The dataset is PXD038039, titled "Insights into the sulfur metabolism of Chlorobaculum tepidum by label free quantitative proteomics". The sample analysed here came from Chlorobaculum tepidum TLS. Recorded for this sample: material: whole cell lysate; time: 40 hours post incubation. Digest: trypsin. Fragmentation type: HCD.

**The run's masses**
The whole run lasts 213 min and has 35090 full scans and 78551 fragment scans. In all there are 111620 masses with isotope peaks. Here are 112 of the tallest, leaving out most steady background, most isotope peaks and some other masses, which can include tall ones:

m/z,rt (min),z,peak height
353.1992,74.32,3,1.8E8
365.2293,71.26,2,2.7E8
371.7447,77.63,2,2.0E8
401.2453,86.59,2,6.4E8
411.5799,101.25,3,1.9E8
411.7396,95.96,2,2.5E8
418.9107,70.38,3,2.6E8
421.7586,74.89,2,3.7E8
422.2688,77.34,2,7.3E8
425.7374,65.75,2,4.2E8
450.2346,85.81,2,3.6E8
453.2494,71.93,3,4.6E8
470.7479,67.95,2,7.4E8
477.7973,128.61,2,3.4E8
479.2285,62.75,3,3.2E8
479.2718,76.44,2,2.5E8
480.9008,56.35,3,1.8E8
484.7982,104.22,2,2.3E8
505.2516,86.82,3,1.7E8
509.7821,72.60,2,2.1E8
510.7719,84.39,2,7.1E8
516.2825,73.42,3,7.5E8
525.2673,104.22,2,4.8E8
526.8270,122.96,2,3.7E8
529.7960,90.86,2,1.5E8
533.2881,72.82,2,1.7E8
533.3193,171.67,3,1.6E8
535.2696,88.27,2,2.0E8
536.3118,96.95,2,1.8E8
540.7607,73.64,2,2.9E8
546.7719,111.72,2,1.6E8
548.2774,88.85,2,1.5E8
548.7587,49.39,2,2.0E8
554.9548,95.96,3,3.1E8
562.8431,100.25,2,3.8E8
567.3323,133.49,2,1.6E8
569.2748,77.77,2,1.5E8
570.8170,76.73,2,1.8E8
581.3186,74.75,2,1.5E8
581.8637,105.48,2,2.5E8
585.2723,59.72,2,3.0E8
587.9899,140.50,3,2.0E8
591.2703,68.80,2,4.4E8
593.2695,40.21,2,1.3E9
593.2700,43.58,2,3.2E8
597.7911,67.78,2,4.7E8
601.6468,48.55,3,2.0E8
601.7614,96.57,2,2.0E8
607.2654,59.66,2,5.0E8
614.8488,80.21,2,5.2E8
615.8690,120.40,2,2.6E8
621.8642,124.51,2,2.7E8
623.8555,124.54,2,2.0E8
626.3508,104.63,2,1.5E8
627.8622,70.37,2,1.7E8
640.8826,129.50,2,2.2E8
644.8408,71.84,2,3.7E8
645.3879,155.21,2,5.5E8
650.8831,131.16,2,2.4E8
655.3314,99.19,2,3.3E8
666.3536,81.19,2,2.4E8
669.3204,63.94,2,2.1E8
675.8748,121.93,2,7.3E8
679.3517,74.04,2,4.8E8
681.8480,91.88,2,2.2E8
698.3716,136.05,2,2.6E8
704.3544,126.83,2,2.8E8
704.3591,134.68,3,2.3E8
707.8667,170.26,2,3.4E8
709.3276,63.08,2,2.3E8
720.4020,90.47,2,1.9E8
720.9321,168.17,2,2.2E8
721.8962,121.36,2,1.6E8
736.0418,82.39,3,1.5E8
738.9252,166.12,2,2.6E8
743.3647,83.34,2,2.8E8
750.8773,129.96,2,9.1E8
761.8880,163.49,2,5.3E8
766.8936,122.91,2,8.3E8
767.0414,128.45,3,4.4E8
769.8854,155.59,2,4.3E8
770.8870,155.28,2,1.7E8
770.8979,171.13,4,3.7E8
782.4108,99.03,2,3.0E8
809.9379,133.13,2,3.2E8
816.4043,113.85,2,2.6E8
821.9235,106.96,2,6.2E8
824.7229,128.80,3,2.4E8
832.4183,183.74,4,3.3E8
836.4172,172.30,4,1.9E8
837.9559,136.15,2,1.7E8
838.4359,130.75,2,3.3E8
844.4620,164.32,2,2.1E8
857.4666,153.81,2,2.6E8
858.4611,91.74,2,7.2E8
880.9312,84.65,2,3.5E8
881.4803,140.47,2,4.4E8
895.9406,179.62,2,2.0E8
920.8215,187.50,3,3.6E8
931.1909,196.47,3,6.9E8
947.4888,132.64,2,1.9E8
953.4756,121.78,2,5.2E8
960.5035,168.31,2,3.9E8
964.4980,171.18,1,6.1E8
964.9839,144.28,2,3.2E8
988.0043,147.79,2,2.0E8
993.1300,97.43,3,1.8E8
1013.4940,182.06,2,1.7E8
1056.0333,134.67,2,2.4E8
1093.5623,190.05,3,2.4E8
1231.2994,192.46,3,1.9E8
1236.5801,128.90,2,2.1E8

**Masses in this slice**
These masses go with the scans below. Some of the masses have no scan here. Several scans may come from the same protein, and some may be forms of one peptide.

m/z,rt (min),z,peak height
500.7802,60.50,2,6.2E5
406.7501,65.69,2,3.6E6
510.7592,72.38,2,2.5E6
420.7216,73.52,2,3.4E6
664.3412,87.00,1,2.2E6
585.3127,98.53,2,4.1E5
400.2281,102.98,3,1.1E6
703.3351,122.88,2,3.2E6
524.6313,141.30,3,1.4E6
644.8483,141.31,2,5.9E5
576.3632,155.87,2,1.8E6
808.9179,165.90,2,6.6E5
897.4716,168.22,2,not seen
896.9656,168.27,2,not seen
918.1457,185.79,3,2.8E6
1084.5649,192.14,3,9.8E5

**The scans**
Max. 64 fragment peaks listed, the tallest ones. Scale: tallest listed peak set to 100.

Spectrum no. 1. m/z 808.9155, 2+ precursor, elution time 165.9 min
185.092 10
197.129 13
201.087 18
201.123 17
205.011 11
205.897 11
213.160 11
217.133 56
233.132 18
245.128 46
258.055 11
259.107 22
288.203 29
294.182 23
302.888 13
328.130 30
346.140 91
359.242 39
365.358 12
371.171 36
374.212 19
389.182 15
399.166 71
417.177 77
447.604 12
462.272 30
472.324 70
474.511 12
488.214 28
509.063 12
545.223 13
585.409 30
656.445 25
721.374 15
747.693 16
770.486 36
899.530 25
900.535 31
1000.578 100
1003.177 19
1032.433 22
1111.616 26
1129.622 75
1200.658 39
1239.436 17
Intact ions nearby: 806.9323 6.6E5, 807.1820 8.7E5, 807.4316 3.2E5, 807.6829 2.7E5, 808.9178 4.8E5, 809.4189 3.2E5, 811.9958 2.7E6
Peptide matches: {"[Gln->pyro-Glu]-QFSAAETENAILALR": "secure, 99%"}
From: DNA polymerase III subunit delta (CT1948, Q8KB46)
Fragment matches: 1000.578 (y(9)) | 346.140 (b(3)) | 417.177 (b(4)) | 1129.622 (y(10)) | 399.166 (b(4)-H2O) | 472.324 (y(4)) | 359.242 (y(3)) | 1200.658 (y(11)) | 770.486 (y(7)) | 585.409 (y(5)) | 328.130 (b(3)-H2O) | 288.203 (y(2)) | 488.214 (b(5)) | 1111.616 (y(10)-H2O) | 656.445 (y(6)) | 899.530 (y(8)) | 259.107 (b(2)) | 1032.433 (b(10)) | 201.087 (internal-AE) | 389.182 (a(4))

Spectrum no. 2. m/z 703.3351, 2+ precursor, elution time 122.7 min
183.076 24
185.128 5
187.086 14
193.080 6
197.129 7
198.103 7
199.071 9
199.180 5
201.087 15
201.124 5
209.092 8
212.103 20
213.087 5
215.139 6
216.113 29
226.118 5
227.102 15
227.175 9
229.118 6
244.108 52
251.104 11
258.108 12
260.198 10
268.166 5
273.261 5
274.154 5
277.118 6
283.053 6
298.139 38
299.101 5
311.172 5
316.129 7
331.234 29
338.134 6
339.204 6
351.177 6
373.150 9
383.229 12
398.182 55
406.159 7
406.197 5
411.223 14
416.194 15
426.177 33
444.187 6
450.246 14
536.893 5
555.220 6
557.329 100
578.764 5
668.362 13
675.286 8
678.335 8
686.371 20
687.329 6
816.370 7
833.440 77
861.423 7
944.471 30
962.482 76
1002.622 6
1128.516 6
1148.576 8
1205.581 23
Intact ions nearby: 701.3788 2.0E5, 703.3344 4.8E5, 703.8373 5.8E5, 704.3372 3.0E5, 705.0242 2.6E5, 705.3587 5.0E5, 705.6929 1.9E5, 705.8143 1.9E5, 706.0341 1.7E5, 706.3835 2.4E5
Peptide matches: {"EAGWEFEPEALK": "secure, 99%"}
From: DNA polymerase III subunit delta (CT1948, Q8KB46)
Fragment matches: 557.329 (y(5)) | 833.440 (y(7)) | 962.482 (y(8)) | 244.108 (internal-GW) | 298.139 (internal-PEA) | 426.177 (b(4)-H2O) | 944.471 (y(8)-H2O) | 216.113 (internal-GW-CO) | 331.234 (y(3)) | 183.076 (b(2)-H2O) | 1205.581 (y(10)) | 686.371 (y(6)) | 201.087 (b(2)) | 227.102 (internal-EP) | 416.194 (a(4)) | 411.223 (internal-PEAL) | 668.362 (y(6)-H2O) | 258.108 (b(3)) | 260.198 (y(2)) | 373.150 (internal-GWE) | 209.092 (internal-EP-H2O) | 316.129 (internal-WE) | 406.159 (internal-EFE) | 555.220 (b(5)-H2O) | 277.118 (internal-EF) | 444.187 (b(4)) | 185.128 (internal-AL)

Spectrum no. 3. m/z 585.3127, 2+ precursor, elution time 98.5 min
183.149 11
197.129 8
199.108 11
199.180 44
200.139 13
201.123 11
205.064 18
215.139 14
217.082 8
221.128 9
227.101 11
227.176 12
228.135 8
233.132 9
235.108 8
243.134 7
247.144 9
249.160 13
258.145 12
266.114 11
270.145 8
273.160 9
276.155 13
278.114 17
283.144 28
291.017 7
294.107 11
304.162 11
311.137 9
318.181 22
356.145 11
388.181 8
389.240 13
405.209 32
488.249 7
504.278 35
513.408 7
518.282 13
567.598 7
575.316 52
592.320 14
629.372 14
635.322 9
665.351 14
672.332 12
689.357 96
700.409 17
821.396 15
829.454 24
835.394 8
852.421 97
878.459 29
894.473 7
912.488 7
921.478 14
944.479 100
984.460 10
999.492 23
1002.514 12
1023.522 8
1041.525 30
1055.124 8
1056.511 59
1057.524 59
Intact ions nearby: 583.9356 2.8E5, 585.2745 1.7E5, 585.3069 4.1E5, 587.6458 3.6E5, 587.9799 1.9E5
Peptide matches: {"KYNVFELEK": "probable, 90%"}
From: DNA polymerase III subunit delta (CT1948, Q8KB46)
Fragment matches: 1041.525 (y(8)) | 878.459 (y(7)) | 665.351 (y(5)) | 518.282 (y(4)) | 276.155 (y(2)) | 389.240 (y(3)) | 258.145 (y(2)-H2O) | 635.322 (b(5)-NH3) | 1023.522 (b(8)) | 894.473 (b(7)) | 488.249 (b(4)-NH3)
Further peaks fit a co-eluting peptide: LGFYNAVTER, charge 2, m/z 585.30; its peaks: 304.162 (y(2)) | 318.181 (b(3)) | 405.209 (y(3)) | 504.278 (y(4)) | 575.316 (y(5)) | 689.357 (y(6)) | 852.421 (y(7)) | 999.492 (y(8)) | 1056.511 (y(9))

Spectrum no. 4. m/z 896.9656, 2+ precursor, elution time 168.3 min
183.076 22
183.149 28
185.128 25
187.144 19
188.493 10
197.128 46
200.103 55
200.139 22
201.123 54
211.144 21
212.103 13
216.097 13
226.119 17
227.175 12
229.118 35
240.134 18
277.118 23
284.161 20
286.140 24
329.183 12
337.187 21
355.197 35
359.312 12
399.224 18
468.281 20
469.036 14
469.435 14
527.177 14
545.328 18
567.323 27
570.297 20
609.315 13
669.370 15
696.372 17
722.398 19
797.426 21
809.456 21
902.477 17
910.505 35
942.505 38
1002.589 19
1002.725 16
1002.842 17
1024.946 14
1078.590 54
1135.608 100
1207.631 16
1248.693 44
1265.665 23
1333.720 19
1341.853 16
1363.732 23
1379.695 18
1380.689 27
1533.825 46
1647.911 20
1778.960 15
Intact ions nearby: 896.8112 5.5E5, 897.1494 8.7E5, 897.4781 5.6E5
Peptide matches: {"AQITDGSGVLELTWFR": "probable, 90%"}
From: ATP-dependent DNA helicase RecG (recG, Q8KC51)
Fragment matches: 200.103 (b(2)) | 1380.689 (y(12) isotope) | 183.076 (b(2)-NH3) | 722.398 (y(5)) | 1379.695 (y(12)) | 609.315 (y(4))
Further peaks fit a co-eluting peptide: VEPVSAISAGMIGLDIGPATIETYRK, charge 3, m/z 896.81; its peaks: 229.118 (b(2)) | 567.323 (y(4)) | 696.372 (y(5)) | 809.456 (y(6)) | 910.505 (y(7)) | 1078.590 (y(9)) | 1135.608 (y(10)) | 1248.693 (y(11)) | 1533.825 (y(14))

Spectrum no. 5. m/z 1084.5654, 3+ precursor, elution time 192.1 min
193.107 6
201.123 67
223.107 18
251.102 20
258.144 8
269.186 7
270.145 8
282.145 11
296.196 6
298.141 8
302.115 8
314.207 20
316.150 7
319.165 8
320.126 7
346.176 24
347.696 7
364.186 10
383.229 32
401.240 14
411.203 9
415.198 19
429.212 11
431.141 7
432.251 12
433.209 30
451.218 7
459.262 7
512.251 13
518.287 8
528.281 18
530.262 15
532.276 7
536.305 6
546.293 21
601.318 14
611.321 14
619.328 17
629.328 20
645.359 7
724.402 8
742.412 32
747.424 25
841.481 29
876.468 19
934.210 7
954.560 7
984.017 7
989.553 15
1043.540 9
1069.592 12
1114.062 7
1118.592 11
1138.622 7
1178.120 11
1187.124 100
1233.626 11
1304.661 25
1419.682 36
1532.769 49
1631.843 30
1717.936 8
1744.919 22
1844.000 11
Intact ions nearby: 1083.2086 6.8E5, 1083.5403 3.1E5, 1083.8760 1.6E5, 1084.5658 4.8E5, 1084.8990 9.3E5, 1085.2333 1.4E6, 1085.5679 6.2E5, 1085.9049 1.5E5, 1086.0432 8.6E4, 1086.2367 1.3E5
Peptide matches: {"SLLSYLSDPPSFTVLVLDADEIEKTELEK": "secure, 99%"}
From: DNA polymerase III subunit delta (CT1948, Q8KB46)
Fragment matches: 1187.124 (y(21)++) | 201.123 (b(2)) | 1532.769 (y(13)) | 1419.682 (y(12)) | 383.229 (b(4)-H2O) | 433.209 (internal-PSFT) | 1631.843 (y(14)) | 747.424 (y(6)) | 1304.661 (y(11)) | 346.176 (internal-LSY-H2O) | 1744.919 (y(15)) | 546.293 (b(5)-H2O) | 251.102 (internal-SY) | 629.328 (internal-PPSFTV) | 314.207 (b(3)) | 876.468 (y(7)) | 223.107 (internal-SY-CO) | 619.328 (y(5)) | 989.553 (y(8)) | 530.262 (internal-PPSFT) | 401.240 (b(4)) | 601.318 (y(5)-H2O) | 282.145 (internal-PPS) | 1233.626 (y(10)) | 1178.120 (y(21)-H2O++) | 429.212 (internal-PPSF) | 1844.000 (y(16)) | 1118.592 (y(9)) | 364.186 (internal-LSY) | 258.144 (y(2)-H2O) | 518.287 (y(4)) | 298.141 (internal-LSD-H2O) | 532.276 (internal-PSFTV) | 645.359 (internal-PSFTVL) | 316.150 (internal-LSD) | 431.141 (internal-DADE) | 451.218 (internal-SYLS) | 296.196 (b(3)-H2O)

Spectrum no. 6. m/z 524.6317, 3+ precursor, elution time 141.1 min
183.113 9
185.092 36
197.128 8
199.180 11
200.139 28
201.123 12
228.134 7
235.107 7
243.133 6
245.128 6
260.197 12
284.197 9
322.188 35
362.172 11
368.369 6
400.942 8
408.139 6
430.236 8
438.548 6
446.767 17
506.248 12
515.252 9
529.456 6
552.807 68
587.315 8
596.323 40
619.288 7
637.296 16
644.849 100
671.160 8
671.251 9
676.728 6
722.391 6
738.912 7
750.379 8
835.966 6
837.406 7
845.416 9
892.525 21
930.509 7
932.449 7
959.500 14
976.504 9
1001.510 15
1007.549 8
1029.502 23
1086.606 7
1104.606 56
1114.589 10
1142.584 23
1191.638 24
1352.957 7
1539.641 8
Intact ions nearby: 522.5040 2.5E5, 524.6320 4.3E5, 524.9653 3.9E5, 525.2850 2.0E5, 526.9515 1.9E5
Peptide matches: {"GIIPSPDDRFTLLK": "probable, 90%"}
From: DNA polymerase III subunit delta (CT1948, Q8KB46)
Fragment matches: 644.849 (y(11)++) | 552.807 (y(9)++) | 1104.606 (y(9)) | 596.323 (y(10)++) | 185.092 (internal-PS) | 1191.638 (y(10)) | 892.525 (y(7)) | 446.767 (y(7)++) | 260.197 (y(2)) | 284.197 (b(3)) | 587.315 (y(10)-H2O++) | 1007.549 (y(8)) | 430.236 (y(11)+++)

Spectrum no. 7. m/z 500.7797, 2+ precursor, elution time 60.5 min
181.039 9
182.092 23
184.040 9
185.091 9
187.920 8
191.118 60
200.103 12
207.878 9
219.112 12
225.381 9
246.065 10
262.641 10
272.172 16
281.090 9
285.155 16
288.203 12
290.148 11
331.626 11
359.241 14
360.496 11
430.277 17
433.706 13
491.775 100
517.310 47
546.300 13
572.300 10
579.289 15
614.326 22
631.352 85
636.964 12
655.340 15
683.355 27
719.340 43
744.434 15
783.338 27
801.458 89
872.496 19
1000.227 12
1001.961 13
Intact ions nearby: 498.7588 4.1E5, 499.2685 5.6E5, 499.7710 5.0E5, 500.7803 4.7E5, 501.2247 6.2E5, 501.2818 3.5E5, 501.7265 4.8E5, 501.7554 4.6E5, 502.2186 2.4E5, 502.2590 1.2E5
Peptide matches: {"QAGLNSAALR": "secure, 99%"}
From: ATP-dependent DNA helicase RecG (recG, Q8KC51)
Fragment matches: 491.775 (parent-H2O++) | 801.458 (y(8)) | 631.352 (y(6)) | 517.310 (y(5)) | 182.092 (b(2)-H2O) | 614.326 (y(6)-NH3) | 872.496 (y(9)) | 430.277 (y(4)) | 285.155 (internal-GLN) | 744.434 (y(7)) | 359.241 (y(3)) | 288.203 (y(2)) | 200.103 (b(2))

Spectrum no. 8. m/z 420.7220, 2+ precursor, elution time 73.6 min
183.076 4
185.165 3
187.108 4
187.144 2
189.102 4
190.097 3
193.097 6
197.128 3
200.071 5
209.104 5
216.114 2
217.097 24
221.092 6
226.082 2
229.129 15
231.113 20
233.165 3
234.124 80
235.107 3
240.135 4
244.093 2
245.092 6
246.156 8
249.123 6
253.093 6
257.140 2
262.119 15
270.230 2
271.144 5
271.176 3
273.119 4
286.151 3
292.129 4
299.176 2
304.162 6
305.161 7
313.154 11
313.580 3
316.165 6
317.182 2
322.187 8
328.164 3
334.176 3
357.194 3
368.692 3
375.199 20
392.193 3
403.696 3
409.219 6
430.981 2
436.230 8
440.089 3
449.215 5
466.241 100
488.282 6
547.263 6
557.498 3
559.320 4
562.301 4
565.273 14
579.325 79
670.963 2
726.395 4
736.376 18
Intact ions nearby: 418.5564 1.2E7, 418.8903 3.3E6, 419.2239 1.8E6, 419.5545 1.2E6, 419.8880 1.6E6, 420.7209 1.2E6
Peptide matches: {"NFIGYAR": "secure, 99%"}
From: DNA polymerase III subunit delta (CT1948, Q8KB46)
Fragment matches: 466.241 (y(4)) | 234.124 (a(2)) | 579.325 (y(5)) | 375.199 (b(3)) | 229.129 (y(2)-NH3) | 262.119 (b(2)) | 246.156 (y(2)) | 221.092 (internal-GY) | 193.097 (internal-GY-CO) | 409.219 (y(3)) | 245.092 (b(2)-NH3) | 449.215 (y(4)-NH3) | 292.129 (internal-GYA) | 562.301 (y(5)-NH3) | 726.395 (y(6)) | 392.193 (y(3)-NH3) | 334.176 (internal-IGY) | 357.194 (b(3)-H2O) | 235.107 (internal-YA)

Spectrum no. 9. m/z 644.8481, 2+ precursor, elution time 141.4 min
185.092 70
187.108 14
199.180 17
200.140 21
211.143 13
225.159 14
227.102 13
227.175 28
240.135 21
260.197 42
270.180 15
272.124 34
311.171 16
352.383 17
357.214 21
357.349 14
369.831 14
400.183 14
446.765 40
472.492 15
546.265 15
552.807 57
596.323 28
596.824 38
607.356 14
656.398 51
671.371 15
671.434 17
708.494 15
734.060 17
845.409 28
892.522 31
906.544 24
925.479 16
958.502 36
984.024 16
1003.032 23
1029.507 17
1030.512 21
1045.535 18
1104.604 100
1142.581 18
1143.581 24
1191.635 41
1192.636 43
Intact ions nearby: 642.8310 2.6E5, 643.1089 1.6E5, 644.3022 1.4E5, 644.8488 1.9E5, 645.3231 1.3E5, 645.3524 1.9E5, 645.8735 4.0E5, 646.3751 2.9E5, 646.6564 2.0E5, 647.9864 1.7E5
Against scan 6, this peptide measures about 283.19 Da lighter. The two peak together, so the shorter may have broken off the longer in the ion source. Recurring here: that scan's y(2), y(7), y(7)++, y(9), y(9)++, y(10) and y(10)++.
Peptide matches: {"PSPDDRFTLLK": "secure, 98%"}
From: DNA polymerase III subunit delta (CT1948, Q8KB46)
Fragment matches: 1104.604 (y(9)) | 185.092 (b(2)) | 552.807 (y(9)++) | 1192.636 (y(10) isotope) | 260.197 (y(2)) | 1191.635 (y(10)) | 446.765 (y(7)++) | 596.824 (y(10)++ isotope) | 892.522 (y(7)) | 596.323 (y(10)++) | 1143.581 (b(10) isotope) | 1030.512 (b(9) isotope) | 1142.581 (b(10)) | 1029.507 (b(9))

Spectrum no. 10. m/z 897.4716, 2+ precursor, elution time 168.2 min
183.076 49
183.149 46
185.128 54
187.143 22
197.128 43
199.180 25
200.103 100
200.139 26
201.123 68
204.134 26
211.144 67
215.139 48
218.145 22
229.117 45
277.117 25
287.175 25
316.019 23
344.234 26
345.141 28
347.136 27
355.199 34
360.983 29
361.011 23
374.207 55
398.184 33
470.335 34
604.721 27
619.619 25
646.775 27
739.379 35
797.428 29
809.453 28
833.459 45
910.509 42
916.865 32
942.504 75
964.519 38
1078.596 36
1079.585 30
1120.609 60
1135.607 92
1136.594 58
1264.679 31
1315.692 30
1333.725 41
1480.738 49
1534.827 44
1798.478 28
Peptide matches: {"AQITDGSGVLELTWFR at M+1": "favoured, 75%"}
From: ATP-dependent DNA helicase RecG (recG, Q8KC51), if the peptide is right
Fragment matches: 200.103 (b(2)) | 942.504 (b(10)) | 1120.609 (y(9)) | 1480.738 (y(13)) | 183.076 (b(2)-NH3) | 964.519 (y(7)) | 1264.679 (y(11)) | 797.428 (y(14)++)

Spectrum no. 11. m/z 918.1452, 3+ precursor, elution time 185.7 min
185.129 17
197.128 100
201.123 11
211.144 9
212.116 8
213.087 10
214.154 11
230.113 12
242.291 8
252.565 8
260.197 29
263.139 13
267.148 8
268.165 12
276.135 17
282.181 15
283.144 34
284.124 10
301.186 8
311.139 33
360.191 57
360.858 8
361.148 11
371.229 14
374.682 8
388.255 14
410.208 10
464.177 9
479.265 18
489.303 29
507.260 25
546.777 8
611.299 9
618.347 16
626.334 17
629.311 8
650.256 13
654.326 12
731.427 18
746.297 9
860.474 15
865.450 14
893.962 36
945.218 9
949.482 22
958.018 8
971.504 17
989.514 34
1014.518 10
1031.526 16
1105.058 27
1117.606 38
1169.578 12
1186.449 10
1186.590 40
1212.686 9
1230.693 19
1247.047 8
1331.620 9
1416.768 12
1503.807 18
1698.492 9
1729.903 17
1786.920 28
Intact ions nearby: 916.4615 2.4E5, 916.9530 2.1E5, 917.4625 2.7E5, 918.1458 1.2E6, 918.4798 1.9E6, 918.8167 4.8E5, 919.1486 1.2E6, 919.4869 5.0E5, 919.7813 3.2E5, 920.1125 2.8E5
Peptide matches: {"IAPVYFFQGPESWLKEEIETQLK": "secure, 99%"}
From: DNA polymerase III subunit delta (CT1948, Q8KB46)
Fragment matches: 197.128 (internal-PV) | 360.191 (internal-PVY) | 1186.590 (y(19)++) | 1117.606 (y(9)) | 893.962 (y(15)++) | 989.514 (y(8)) | 283.144 (internal-YF-CO) | 311.139 (internal-YF) | 260.197 (y(2)) | 489.303 (y(4)) | 1786.920 (y(15)) | 1105.058 (y(18)++) | 507.260 (internal-PVYF) | 949.482 (b(8)-NH3) | 1230.693 (y(10)) | 731.427 (y(6)) | 1503.807 (y(12)) | 276.135 (internal-FQ) | 971.504 (y(8)-H2O) | 1729.903 (y(14)) | 185.129 (b(2)) | 618.347 (y(5)) | 1031.526 (y(17)++) | 860.474 (y(7)) | 282.181 (b(3)) | 388.255 (y(3)) | 371.229 (y(3)-NH3) | 865.450 (y(14)++) | 263.139 (internal-VY) | 1416.768 (y(11)) | 654.326 (internal-PVYFF) | 268.165 (internal-APV) | 230.113 (internal-TQ) | 284.124 (internal-GPE) | 410.208 (internal-VYF) | 1212.686 (y(10)-H2O)

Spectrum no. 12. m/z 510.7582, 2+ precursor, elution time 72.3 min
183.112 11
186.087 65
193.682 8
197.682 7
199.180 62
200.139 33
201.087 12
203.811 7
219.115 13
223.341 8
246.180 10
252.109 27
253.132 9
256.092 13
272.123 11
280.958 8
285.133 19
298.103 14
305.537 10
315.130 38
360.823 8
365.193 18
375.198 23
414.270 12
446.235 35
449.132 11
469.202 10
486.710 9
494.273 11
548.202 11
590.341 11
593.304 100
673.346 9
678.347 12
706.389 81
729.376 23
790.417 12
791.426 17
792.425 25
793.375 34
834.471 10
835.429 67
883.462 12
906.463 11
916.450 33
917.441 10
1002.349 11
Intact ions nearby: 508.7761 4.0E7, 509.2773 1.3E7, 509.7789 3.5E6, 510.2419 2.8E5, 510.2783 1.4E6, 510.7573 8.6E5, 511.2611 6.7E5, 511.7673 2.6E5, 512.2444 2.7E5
Peptide matches: {"NAEIFAAER": "secure, 99%"}
From: DNA polymerase III subunit delta (CT1948, Q8KB46)
Fragment matches: 593.304 (y(5)) | 706.389 (y(6)) | 835.429 (y(7)) | 186.087 (b(2)) | 315.130 (b(3)) | 446.235 (y(4)) | 375.198 (y(3)) | 298.103 (b(3)-NH3) | 201.087 (internal-AE) | 272.123 (internal-AAE) | 906.463 (y(8))

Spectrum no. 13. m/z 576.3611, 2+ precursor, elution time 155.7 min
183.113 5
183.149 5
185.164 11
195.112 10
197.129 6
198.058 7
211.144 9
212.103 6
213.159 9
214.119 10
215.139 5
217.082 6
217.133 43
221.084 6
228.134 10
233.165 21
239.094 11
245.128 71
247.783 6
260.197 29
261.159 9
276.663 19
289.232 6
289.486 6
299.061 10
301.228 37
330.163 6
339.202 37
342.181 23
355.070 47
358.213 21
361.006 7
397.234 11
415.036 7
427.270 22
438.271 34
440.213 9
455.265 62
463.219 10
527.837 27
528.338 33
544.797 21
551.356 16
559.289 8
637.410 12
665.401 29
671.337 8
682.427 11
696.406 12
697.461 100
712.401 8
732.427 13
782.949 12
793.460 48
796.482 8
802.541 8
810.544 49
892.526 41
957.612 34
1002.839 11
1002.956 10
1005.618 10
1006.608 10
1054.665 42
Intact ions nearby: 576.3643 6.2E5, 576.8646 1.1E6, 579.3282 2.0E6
Peptide matches: {"PPFLPLQVIK": "secure, 99%"}
From: ATP-dependent DNA helicase RecG (recG, Q8KC51)
Fragment matches: 697.461 (y(6)) | 245.128 (internal-PF) | 455.265 (b(4)) | 810.544 (y(7)) | 793.460 (b(7)) | 217.133 (internal-PF-CO) | 1054.665 (y(9)) | 892.526 (b(8)) | 339.202 (internal-PLQ) | 438.271 (internal-PLQV) | 957.612 (y(8)) | 528.338 (y(9)++ isotope) | 665.401 (b(6)) | 260.197 (y(2)) | 527.837 (y(9)++) | 342.181 (b(3)) | 427.270 (a(4)) | 233.165 (internal-FL-CO) | 358.213 (internal-PFL) | 551.356 (internal-PLQVI) | 696.406 (internal-PFLPLQ) | 637.410 (a(6)) | 185.164 (internal-VI-CO) | 228.134 (internal-QV) | 1005.618 (b(9)) | 195.112 (b(2)) | 261.159 (internal-FL) | 213.159 (internal-VI) | 211.144 (internal-LP) | 183.149 (internal-LP-CO)

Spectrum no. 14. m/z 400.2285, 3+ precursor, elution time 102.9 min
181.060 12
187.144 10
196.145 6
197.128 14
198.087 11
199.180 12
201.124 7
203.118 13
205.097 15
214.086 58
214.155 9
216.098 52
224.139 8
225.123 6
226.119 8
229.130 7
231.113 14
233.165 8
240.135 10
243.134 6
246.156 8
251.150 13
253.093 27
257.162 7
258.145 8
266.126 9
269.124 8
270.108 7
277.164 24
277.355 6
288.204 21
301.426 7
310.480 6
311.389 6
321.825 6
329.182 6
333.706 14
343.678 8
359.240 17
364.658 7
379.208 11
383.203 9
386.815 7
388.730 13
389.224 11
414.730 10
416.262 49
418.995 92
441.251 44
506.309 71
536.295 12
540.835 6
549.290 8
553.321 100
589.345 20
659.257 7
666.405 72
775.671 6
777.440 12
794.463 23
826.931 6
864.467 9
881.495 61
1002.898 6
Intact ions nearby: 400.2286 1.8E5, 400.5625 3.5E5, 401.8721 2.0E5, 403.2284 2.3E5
Peptide matches: {"FGISQLHQLR": "secure, 99%"}
From: ATP-dependent DNA helicase RecG (recG, Q8KC51)
Fragment matches: 553.321 (y(4)) | 666.405 (y(5)) | 881.495 (y(7)) | 216.098 (internal-SQ) | 416.262 (y(3)) | 441.251 (y(7)++) | 277.164 (y(4)++) | 794.463 (y(6)) | 288.204 (y(2)) | 205.097 (b(2)) | 333.706 (y(5)++) | 251.150 (internal-LH) | 536.295 (y(4)-NH3) | 777.440 (y(6)-NH3) | 389.224 (y(6)-NH3++) | 198.087 (internal-SQ-H2O) | 379.208 (internal-QLH) | 240.135 (internal-GIS-H2O) | 266.126 (internal-HQ) | 383.203 (b(7)-H2O++) | 864.467 (y(7)-NH3) | 258.145 (internal-GIS) | 201.124 (internal-IS) | 329.182 (internal-ISQ)

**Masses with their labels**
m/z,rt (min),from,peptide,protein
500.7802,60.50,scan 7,QAGLNSAALR,recG
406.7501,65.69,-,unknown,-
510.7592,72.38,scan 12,NAEIFAAER,DNA polymerase III subunit delta (Q8KB46)
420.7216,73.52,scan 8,NFIGYAR,DNA polymerase III subunit delta (Q8KB46)
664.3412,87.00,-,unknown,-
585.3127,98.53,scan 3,KYNVFELEK,DNA polymerase III subunit delta (Q8KB46)
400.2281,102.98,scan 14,FGISQLHQLR,recG
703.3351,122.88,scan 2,EAGWEFEPEALK,DNA polymerase III subunit delta (Q8KB46)
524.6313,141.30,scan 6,GIIPSPDDRFTLLK,DNA polymerase III subunit delta (Q8KB46)
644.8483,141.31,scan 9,PSPDDRFTLLK,DNA polymerase III subunit delta (Q8KB46)
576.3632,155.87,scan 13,PPFLPLQVIK,recG
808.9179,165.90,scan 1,[Gln->pyro-Glu]-QFSAAETENAILALR,DNA polymerase III subunit delta (Q8KB46)
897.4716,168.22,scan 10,AQITDGSGVLELTWFR at M+1 (uncertain),"recG, if the peptide is right"
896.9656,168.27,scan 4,AQITDGSGVLELTWFR,recG
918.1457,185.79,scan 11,IAPVYFFQGPESWLKEEIETQLK,DNA polymerase III subunit delta (Q8KB46)
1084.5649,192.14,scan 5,SLLSYLSDPPSFTVLVLDADEIEKTELEK,DNA polymerase III subunit delta (Q8KB46)

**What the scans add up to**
- Scans 1, 2, 3, 5, 6, 8, 9, 11 and 12: 9 peptides of DNA polymerase III subunit delta (CT1948, Q8KB46). These scans cover residues 13-35, 101-129, 147-155, 158-169, 216-224, 297-318 and 326-339 of its 346 residues.
- Scans 4, 7, 13 and 14: 4 peptides of ATP-dependent DNA helicase RecG (recG, Q8KC51). These scans cover residues 2-11, 81-96, 167-176 and 576-585 of its 704 residues. Scan 10 may belong here too.